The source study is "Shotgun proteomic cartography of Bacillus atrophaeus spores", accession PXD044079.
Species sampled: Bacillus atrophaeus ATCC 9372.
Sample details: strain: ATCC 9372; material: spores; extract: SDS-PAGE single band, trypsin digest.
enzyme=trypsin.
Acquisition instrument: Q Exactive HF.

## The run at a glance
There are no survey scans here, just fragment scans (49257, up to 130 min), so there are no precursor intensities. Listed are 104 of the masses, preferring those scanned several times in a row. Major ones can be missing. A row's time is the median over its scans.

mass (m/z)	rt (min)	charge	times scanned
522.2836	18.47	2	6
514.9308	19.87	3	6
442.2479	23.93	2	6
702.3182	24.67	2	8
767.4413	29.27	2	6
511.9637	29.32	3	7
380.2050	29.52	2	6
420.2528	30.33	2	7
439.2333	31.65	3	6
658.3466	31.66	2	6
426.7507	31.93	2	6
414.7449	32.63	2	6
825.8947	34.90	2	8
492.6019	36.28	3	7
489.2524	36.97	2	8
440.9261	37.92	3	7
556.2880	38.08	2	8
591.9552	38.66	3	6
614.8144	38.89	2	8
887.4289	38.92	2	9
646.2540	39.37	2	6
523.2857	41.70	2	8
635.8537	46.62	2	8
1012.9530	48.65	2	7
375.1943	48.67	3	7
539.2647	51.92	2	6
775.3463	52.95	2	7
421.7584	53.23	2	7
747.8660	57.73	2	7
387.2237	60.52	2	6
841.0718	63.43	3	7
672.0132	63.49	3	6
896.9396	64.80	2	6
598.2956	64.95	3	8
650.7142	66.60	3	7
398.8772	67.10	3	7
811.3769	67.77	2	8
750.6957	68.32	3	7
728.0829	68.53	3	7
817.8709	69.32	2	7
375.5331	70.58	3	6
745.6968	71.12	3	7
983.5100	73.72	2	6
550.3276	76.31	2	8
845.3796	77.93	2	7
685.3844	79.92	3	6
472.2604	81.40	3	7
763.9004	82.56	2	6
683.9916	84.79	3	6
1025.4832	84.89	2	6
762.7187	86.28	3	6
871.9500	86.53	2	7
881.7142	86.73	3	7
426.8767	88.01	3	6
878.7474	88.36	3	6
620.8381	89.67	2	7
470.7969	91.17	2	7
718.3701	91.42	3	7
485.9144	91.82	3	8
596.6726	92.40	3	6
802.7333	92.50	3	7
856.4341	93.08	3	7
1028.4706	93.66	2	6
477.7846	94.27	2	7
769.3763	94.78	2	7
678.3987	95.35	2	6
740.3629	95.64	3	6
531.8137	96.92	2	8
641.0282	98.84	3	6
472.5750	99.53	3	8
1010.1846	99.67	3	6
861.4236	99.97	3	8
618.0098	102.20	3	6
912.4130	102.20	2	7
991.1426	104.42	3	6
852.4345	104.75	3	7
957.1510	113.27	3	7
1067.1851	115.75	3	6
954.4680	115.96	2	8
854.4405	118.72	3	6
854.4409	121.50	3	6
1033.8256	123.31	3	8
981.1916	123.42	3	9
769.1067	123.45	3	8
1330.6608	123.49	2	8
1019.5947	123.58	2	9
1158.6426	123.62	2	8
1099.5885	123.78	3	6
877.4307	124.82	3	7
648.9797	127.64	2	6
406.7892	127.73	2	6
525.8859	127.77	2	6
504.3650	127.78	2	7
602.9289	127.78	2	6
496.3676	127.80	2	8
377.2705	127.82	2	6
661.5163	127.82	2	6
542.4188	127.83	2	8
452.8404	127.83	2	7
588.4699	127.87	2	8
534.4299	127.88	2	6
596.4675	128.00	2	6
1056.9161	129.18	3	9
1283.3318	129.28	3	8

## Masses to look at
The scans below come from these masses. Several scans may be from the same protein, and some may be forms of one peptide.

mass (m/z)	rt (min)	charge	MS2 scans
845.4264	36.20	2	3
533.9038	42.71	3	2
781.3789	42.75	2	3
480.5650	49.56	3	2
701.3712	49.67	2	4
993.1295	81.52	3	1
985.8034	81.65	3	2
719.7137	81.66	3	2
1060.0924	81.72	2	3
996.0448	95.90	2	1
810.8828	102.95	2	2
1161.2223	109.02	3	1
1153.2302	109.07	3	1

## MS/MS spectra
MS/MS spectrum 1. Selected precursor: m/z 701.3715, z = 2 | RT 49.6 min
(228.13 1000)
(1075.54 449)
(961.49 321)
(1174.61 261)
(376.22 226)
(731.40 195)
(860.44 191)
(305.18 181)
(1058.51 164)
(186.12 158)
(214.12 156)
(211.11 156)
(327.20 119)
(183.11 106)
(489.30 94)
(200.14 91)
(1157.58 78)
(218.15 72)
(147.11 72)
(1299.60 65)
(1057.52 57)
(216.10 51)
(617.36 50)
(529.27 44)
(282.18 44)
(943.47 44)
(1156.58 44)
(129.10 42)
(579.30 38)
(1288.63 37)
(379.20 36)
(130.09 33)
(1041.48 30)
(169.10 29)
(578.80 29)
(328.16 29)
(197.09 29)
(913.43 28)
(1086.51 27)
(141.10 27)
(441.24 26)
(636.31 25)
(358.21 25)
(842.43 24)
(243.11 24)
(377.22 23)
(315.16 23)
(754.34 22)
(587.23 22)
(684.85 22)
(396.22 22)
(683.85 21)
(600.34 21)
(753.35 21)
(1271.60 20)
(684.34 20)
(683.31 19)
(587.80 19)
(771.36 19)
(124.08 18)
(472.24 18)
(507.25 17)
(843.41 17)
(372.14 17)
Peak labels: y1 = 147.11, y2 = 218.15, y3 = 305.18, y4 = 376.22, y5 = 489.30, y6 = 617.36, y7 = 731.40, y8 = 860.44, y9 = 961.49, y10 = 1075.54, y11 = 1174.61, y11²⁺ = 587.80, b2 = 228.13, b3 = 327.20, b4 = 441.24, b8 = 913.43, y1-H2O = 129.10, y1-NH3 = 130.09, y4-H2O = 358.21, y6-NH3 = 600.34, y8-H2O = 842.43, y8-NH3 = 843.41, y9-H2O²⁺ = 472.24, y10-H2O = 1057.52, y10-NH3 = 1058.51, y10-H2O²⁺ = 529.27, y11-H2O = 1156.58, y11-NH3 = 1157.58, y11-H2O²⁺ = 578.80, y11-NH3²⁺ = 579.30, y12-NH3²⁺ = 636.31, b2-NH3 = 211.11, a2 = 200.14, int NV-CO = 186.12, int NV = 214.12, int NT = 216.10, int NQ = 243.11, int VNT = 315.16, int NVN = 328.16
Sequence: INVNTENQIASAK (near certain, 99%)

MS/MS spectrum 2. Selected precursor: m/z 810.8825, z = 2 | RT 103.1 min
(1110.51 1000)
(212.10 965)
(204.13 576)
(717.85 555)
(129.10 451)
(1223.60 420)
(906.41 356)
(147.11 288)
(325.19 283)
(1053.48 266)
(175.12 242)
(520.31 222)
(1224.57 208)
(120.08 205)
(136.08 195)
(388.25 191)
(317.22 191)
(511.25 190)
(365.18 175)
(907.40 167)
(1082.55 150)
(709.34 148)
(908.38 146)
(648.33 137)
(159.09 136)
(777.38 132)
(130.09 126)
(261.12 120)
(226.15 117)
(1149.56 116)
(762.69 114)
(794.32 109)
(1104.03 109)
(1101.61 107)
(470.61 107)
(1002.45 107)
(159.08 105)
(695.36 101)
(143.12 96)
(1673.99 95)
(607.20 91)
Peak labels: y1 = 147.11, y2 = 204.13, y3 = 317.22, y4 = 388.25, y6 = 648.33, y7 = 777.38, y8 = 906.41, y9 = 1053.48, y10 = 1110.51, y11 = 1223.60, y13²⁺ = 717.85, b5 = 511.25, y1-H2O = 129.10, y1-NH3 = 130.09, y13-NH3²⁺ = 709.34, a2 = 159.08, int PN = 212.10, int PNL = 325.19, Imm-F = 120.08
Sequence: GEPNLGFEEMEAIGK (near certain, 99%)

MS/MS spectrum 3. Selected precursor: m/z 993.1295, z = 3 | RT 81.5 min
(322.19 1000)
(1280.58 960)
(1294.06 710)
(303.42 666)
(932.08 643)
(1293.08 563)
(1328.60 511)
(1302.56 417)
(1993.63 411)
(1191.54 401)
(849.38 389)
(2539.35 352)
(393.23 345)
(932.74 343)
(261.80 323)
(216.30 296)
Peak labels: y11 = 1280.58, y23²⁺ = 1293.08, y24²⁺ = 1328.60, b3 = 322.19, b4 = 393.23, b16²⁺ = 849.38
Sequence: AIHAGFTSVMIDASHHPFEENVETTSK and a sodium ion in place of a proton (+21.982 Da), position not fixed by the fragments (toss-up, 40%)

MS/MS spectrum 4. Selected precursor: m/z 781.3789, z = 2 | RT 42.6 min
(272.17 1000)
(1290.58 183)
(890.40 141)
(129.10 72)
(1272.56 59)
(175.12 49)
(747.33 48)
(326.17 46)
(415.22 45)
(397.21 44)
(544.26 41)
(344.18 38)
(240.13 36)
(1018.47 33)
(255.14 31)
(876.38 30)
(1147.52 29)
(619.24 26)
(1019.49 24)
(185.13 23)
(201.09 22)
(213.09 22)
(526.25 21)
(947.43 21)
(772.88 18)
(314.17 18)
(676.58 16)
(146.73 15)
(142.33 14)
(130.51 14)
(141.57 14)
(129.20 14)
Peak labels: y1 = 175.12, y2 = 272.17, y7 = 890.40, y9 = 1147.52, b3 = 344.18, b4 = 415.22, b5 = 544.26, b11 = 1290.58, y2-NH3 = 255.14, b2-H2O = 213.09, b3-H2O = 326.17, b4-H2O = 397.21, b5-H2O = 526.25, b11-H2O = 1272.56, int LA = 185.13, int AE = 201.09, int LAE = 314.17
Sequence: ETLAEKPNEYDPR (near certain, 99%)

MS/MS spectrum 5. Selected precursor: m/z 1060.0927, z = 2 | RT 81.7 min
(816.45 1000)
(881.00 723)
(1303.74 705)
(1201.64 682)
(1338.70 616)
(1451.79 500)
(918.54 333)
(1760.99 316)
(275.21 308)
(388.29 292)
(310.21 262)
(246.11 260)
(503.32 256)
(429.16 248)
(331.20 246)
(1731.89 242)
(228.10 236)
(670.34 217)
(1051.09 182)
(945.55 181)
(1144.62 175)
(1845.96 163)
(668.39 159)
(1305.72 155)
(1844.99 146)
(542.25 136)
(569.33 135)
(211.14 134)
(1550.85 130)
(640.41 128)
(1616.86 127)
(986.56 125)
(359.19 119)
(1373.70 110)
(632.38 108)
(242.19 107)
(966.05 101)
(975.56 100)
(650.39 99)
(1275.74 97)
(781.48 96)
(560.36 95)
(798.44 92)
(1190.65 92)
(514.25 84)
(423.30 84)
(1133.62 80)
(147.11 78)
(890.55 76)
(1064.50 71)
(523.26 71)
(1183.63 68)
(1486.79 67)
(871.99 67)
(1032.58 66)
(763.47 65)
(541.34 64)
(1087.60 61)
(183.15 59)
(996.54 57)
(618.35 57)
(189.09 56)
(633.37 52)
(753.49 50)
Peak labels: y1 = 147.11, y2 = 275.21, y3 = 388.29, y4 = 503.32, y7 = 816.45, y9 = 986.56, y10 = 1087.60, y11 = 1144.62, y12 = 1201.64, y13 = 1338.70, y14 = 1451.79, y15 = 1550.85, y17 = 1760.99, y17²⁺ = 881.00, y19²⁺ = 966.05, b2 = 189.09, b3 = 246.11, b4 = 359.19, b6 = 569.33, b7 = 668.39, b8 = 781.48, b9 = 918.54, b10 = 975.56, b11 = 1032.58, b12 = 1133.62, b13 = 1190.65, b14 = 1303.74, b17 = 1616.86, b18 = 1731.89, b19 = 1844.99, y7-H2O = 798.44, y12-H2O = 1183.63, y17-H2O²⁺ = 871.99, b3-H2O = 228.10, b7-H2O = 650.39, b8-H2O = 763.47, a4 = 331.20, a6 = 541.34, a8 = 753.49, a9 = 890.55, a14 = 1275.74, precursor-H2O²⁺ = 1051.09, int LP-CO = 183.15, int LP = 211.14, int IK = 242.19, int PLV = 310.21, int LPLV = 423.30, int PTDD = 429.16, int PTDDI = 542.25, int PLVLH = 560.36, int PTDDIK = 670.34
Sequence: STGLPLVLHGGTGIPTDDIKK (near certain, 99%)

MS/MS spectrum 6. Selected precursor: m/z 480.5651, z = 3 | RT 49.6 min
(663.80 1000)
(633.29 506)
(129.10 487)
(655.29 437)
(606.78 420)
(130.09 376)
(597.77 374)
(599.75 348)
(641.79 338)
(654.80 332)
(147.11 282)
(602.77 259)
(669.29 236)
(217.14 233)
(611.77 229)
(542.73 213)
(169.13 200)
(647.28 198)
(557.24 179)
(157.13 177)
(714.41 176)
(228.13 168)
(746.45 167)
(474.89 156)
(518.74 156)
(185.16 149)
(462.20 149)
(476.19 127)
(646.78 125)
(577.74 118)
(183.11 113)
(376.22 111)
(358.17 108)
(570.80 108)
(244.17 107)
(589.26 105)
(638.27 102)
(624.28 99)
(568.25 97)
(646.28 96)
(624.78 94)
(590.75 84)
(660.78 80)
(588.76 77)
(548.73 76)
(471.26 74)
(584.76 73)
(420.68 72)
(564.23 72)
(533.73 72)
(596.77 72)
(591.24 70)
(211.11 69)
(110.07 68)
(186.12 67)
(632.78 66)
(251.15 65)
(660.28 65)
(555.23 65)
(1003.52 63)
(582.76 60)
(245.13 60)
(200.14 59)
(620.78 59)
Peak labels: y1 = 147.11, y4 = 376.22, y10²⁺ = 557.24, y11²⁺ = 606.78, y12²⁺ = 663.80, b2 = 228.13, y1-H2O = 129.10, y1-NH3 = 130.09, y10-NH3²⁺ = 548.73, y11-H2O²⁺ = 597.77, y12-H2O²⁺ = 654.80, y12-NH3²⁺ = 655.29, b2-NH3 = 211.11, a2 = 200.14, precursor-NH3³⁺ = 474.89
Sequence: INVNTENQIASAK + a calcium ion in place of two protons (+37.947 Da) (site open) (toss-up, 40%)

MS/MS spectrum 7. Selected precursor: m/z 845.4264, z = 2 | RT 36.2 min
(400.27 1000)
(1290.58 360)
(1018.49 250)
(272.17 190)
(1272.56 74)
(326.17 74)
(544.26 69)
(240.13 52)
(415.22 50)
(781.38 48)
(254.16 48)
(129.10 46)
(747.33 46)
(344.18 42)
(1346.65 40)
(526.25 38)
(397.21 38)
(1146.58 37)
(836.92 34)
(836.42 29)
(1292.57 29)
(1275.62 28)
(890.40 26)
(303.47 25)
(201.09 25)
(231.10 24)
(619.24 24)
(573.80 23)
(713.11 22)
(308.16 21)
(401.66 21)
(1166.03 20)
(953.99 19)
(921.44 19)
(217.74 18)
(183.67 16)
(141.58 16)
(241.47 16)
Relative to scan 4, the neutral mass is about 128.09 Da heavier. Shared peaks include scan 4's b3, b4, b5 and b11. Moved by the same mass: that scan's y2 to 400.27 (y3 here), y7 to 1018.49 (y8 here), y9 to 1275.62 (y10 here).
Peak labels: y3 = 400.27, y7 = 921.44, y8 = 1018.49, y9 = 1146.58, y9²⁺ = 573.80, y10 = 1275.62, y11 = 1346.65, b2 = 231.10, b3 = 344.18, b4 = 415.22, b5 = 544.26, b11 = 1290.58, y1-H2O = 129.10, b3-H2O = 326.17, b4-H2O = 397.21, b5-H2O = 526.25, b11-H2O = 1272.56, precursor-H2O²⁺ = 836.42, precursor-NH3²⁺ = 836.92, int AE = 201.09, int PR = 254.16
Sequence: ETLAEKPNEYDPRK (near certain, 99%)

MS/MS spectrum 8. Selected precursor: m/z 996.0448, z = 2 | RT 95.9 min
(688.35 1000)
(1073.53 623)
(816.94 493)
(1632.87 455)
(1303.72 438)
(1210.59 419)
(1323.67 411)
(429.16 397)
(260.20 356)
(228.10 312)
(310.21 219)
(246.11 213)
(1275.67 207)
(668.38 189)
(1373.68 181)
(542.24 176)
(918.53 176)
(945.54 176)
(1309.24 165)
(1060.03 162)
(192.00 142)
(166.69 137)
Relative to scan 5, this peptide measures about 128.10 Da lighter. The peaks in common include scan 5's b3, b7, b9 and b14. Moved by the same mass: that scan's y3 to 260.20 (y2 here), y7 to 688.35 (y6 here), y12 to 1073.53 (y11 here), y13 to 1210.59 (y12 here), y14 to 1323.67 (y13 here).
Peak labels: y2 = 260.20, y6 = 688.35, y11 = 1073.53, y12 = 1210.59, y13 = 1323.67, y16 = 1632.87, y16²⁺ = 816.94, b3 = 246.11, b7 = 668.38, b9 = 918.53, b14 = 1303.72, b3-H2O = 228.10, int PLV = 310.21, int PTDD = 429.16
Sequence: STGLPLVLHGGTGIPTDDIK (very likely, 90%)

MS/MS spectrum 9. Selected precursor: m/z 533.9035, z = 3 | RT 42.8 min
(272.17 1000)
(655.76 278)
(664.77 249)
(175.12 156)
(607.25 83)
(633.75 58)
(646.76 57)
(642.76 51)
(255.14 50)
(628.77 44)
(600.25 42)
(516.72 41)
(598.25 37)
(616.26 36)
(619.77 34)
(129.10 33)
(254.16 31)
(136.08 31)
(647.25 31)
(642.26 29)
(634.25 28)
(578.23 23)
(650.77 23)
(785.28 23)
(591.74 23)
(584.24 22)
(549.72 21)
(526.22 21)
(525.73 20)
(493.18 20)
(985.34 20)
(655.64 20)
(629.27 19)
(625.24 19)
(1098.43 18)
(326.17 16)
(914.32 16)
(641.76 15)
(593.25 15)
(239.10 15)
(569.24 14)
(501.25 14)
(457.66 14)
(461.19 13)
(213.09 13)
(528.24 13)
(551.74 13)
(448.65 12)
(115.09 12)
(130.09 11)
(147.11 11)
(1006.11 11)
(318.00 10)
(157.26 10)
Peak labels: y1 = 175.12, y2 = 272.17, y9²⁺ = 593.25, y10²⁺ = 628.77, b9²⁺ = 525.73, b10²⁺ = 607.25, b11²⁺ = 664.77, y2-H2O = 254.16, y2-NH3 = 255.14, y8-NH3²⁺ = 501.25, y9-H2O²⁺ = 584.24, y10-H2O²⁺ = 619.77, b2-H2O = 213.09, b3-H2O = 326.17, b9-H2O²⁺ = 516.72, b10-H2O²⁺ = 598.25, b11-H2O²⁺ = 655.76, Imm-Y = 136.08
Sequence: ETLAEKPNEYDPR with a calcium ion in place of two protons (+37.947 Da); the site is not settled (very likely, 90%)

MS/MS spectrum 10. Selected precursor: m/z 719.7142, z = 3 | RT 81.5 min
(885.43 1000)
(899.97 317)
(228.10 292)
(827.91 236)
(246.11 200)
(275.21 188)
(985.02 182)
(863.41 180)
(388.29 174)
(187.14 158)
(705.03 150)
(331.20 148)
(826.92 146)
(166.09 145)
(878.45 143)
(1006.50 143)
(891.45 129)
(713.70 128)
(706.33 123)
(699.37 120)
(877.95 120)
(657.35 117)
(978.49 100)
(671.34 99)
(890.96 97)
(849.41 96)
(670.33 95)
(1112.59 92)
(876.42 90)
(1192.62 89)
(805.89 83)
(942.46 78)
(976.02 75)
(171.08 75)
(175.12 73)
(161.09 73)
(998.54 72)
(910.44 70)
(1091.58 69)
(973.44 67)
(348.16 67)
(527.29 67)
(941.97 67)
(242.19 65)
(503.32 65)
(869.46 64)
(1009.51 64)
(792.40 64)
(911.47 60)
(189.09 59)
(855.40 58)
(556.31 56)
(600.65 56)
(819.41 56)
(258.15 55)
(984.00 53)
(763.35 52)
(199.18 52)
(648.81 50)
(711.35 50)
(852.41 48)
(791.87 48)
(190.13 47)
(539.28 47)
Peak labels: no ion series assigned
Sequence: unknown

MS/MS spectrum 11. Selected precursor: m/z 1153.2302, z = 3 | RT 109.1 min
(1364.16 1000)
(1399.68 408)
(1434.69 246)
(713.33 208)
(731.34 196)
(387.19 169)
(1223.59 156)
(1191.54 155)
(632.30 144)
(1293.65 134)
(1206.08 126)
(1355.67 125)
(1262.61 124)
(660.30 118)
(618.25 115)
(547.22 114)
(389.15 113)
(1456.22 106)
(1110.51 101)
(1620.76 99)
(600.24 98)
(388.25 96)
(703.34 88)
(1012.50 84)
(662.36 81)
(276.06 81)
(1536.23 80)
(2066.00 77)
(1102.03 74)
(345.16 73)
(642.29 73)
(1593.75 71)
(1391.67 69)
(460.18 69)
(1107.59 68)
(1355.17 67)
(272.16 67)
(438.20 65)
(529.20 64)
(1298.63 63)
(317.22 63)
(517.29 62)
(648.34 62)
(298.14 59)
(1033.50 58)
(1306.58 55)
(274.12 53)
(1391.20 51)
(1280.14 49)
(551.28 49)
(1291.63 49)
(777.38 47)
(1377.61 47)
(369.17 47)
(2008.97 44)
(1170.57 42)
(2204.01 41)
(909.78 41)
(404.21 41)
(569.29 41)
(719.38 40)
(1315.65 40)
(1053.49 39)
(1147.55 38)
Against scan 2, the neutral mass is about 1836.92 Da heavier. Shared peaks include scan 2's y3, y4, y6, y7, y9, y10 and y11.
Peak labels: y3 = 317.22, y4 = 388.25, y5 = 517.29, y6 = 648.34, y7 = 777.38, y9 = 1053.49, y10 = 1110.51, y11 = 1223.59, y13 = 1434.69, y15 = 1620.76, y18 = 2008.97, y19 = 2066.00, y19²⁺ = 1033.50, y20²⁺ = 1102.03, y24²⁺ = 1280.14, y25²⁺ = 1315.65, y26²⁺ = 1364.16, y27²⁺ = 1399.68, y28²⁺ = 1456.22, y29²⁺ = 1536.23, y30²⁺ = 1593.75, b3 = 272.16, b4 = 387.19, b5 = 547.22, b6 = 660.30, b7 = 731.34, b10 = 1012.50, y26-H2O²⁺ = 1355.17, y26-NH3²⁺ = 1355.67, b4-H2O = 369.17, b5-H2O = 529.20, b6-H2O = 642.29, b7-H2O = 713.33, a6 = 632.30, a7 = 703.34, precursor-NH3³⁺ = 1147.55, int C(+57.02)L = 274.12, int DC(+57.02) = 276.06, int C(+57.02)LA = 345.16, int IDC(+57.02) = 389.15, int DC(+57.02)LA = 460.18
Sequence: TGIDC(+57.02)LAPALGSVHGPYKGEPNLGFEEMEAIGK (near certain, 99%)

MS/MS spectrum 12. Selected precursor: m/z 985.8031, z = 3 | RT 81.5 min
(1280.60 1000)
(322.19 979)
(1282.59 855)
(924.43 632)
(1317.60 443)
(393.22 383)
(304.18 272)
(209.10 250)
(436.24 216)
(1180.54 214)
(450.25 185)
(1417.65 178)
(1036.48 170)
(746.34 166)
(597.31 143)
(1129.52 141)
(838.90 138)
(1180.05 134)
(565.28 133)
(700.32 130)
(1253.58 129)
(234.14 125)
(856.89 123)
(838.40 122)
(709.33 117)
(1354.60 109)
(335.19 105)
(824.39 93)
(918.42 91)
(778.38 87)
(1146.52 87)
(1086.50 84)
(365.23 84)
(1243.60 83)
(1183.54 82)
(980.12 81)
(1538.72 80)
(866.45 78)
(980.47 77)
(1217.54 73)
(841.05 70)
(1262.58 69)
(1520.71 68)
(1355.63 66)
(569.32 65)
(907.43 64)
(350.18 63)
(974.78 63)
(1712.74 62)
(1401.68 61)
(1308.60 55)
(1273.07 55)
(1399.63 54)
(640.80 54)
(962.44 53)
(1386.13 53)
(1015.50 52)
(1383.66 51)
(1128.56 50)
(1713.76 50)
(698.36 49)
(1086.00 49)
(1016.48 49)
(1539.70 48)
Peak labels: y2 = 234.14, y3 = 335.19, y4 = 436.24, y5 = 565.28, y8 = 907.43, y9 = 1036.48, y10 = 1183.54, y11 = 1280.60, y11²⁺ = 640.80, y12 = 1417.65, y12²⁺ = 709.33, y15²⁺ = 856.89, y19²⁺ = 1086.00, y20²⁺ = 1129.52, y21²⁺ = 1180.05, y22²⁺ = 1253.58, y24²⁺ = 1317.60, y25²⁺ = 1386.13, y25³⁺ = 924.43, b3 = 322.19, b4 = 393.22, b5 = 450.25, b6 = 597.31, b7 = 698.36, b10 = 1015.50, b12 = 1243.60, b14 = 1401.68, b15 = 1538.72, b16²⁺ = 838.40, b21²⁺ = 1146.52, y11-H2O = 1262.58, y12-H2O = 1399.63, y12-H2O²⁺ = 700.32, y17-NH3²⁺ = 962.44, y23-H2O²⁺ = 1273.07, y24-H2O²⁺ = 1308.60, b3-H2O = 304.18, b9-H2O = 866.45, b14-H2O = 1383.66, b15-H2O = 1520.71, a4 = 365.23, a6 = 569.32, precursor-NH3³⁺ = 980.12, int HA = 209.10, b16²⁺ M+1 = 838.90, y19²⁺ M+1 = 1086.50, y21²⁺ M+1 = 1180.54
Sequence: AIHAGFTSVMIDASHHPFEENVETTSK (near certain, 99%)

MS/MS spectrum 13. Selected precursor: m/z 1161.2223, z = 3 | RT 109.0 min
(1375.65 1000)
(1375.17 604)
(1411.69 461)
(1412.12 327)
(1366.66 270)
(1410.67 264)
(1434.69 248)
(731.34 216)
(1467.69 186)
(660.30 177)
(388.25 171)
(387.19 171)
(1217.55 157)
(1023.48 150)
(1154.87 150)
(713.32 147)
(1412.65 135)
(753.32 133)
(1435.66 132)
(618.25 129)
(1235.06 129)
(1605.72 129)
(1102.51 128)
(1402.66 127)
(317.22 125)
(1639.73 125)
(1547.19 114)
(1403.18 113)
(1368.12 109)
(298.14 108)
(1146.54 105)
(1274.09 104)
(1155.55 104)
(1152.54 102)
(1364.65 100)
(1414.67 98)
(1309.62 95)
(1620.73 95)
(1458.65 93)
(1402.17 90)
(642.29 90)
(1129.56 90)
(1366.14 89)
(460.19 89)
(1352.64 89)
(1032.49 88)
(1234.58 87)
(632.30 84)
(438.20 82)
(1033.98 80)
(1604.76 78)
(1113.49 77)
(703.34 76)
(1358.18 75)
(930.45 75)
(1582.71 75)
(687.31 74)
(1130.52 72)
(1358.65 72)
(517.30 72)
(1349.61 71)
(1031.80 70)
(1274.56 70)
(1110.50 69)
Peak labels: y3 = 317.22, y4 = 388.25, y5 = 517.30, y10 = 1110.50, y13 = 1434.69, y27²⁺ = 1411.69, y30²⁺ = 1605.72, b4 = 387.19, b6 = 660.30, b7 = 731.34, b31²⁺ = 1639.73, y27-H2O²⁺ = 1402.66, y27-NH3²⁺ = 1403.18, b6-H2O = 642.29, b7-H2O = 713.32, a6 = 632.30, a7 = 703.34, precursor-NH3³⁺ = 1155.55, int DC(+57.02)LA = 460.19
Sequence: TGIDC(+57.02)LAPALGSVHGPYKGEPNLGFEEMEAIGK with an aluminium ion in place of three protons (+23.958 Da); the site is not settled (toss-up, 40%)

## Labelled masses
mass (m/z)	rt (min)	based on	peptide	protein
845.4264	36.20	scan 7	ETLAEKPNEYDPRK	Fructose-bisphosphate aldolase (A0ABN3ZGP5)
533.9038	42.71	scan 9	ETLAEKPNEYDPR plus a calcium ion in place of two protons (+37.947 Da), site not determined	Fructose-bisphosphate aldolase (A0ABN3ZGP5)
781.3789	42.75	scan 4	ETLAEKPNEYDPR	Fructose-bisphosphate aldolase (A0ABN3ZGP5)
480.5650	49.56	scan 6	INVNTENQIASAK plus a calcium ion in place of two protons (+37.947 Da), site not determined (only a guess)	Fructose-bisphosphate aldolase (A0ABN3ZGP5), if the peptide is right
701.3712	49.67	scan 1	INVNTENQIASAK	Fructose-bisphosphate aldolase (A0ABN3ZGP5)
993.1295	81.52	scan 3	AIHAGFTSVMIDASHHPFEENVETTSK with a sodium ion in place of a proton (+21.982 Da) (unlocalised) (only a guess)	Fructose-bisphosphate aldolase (A0ABN3ZGP5), if the peptide is right
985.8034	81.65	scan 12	AIHAGFTSVMIDASHHPFEENVETTSK	Fructose-bisphosphate aldolase (A0ABN3ZGP5)
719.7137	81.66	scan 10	unknown	-
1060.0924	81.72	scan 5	STGLPLVLHGGTGIPTDDIKK	Fructose-bisphosphate aldolase (A0ABN3ZGP5)
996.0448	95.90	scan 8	STGLPLVLHGGTGIPTDDIK	Fructose-bisphosphate aldolase (A0ABN3ZGP5)
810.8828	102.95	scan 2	GEPNLGFEEMEAIGK	Fructose-bisphosphate aldolase (A0ABN3ZGP5)
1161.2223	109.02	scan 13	TGIDC(+57.02)LAPALGSVHGPYKGEPNLGFEEMEAIGK with an aluminium ion in place of three protons (+23.958 Da) (unlocalised) (only a guess)	Fructose-bisphosphate aldolase (A0ABN3ZGP5), if the peptide is right
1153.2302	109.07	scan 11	TGIDC(+57.02)LAPALGSVHGPYKGEPNLGFEEMEAIGK	Fructose-bisphosphate aldolase (A0ABN3ZGP5)

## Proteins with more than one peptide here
- Scans 1, 2, 4, 5, 7, 8, 9, 11 and 12: 8 peptides of Fructose-bisphosphate aldolase (BATR1942_16520, A0ABN3ZGP5). These scans cover residues 96-122, 168-221, 230-242 and 246-259 of its 285 residues. Scans 3, 6 and 13 may belong here too.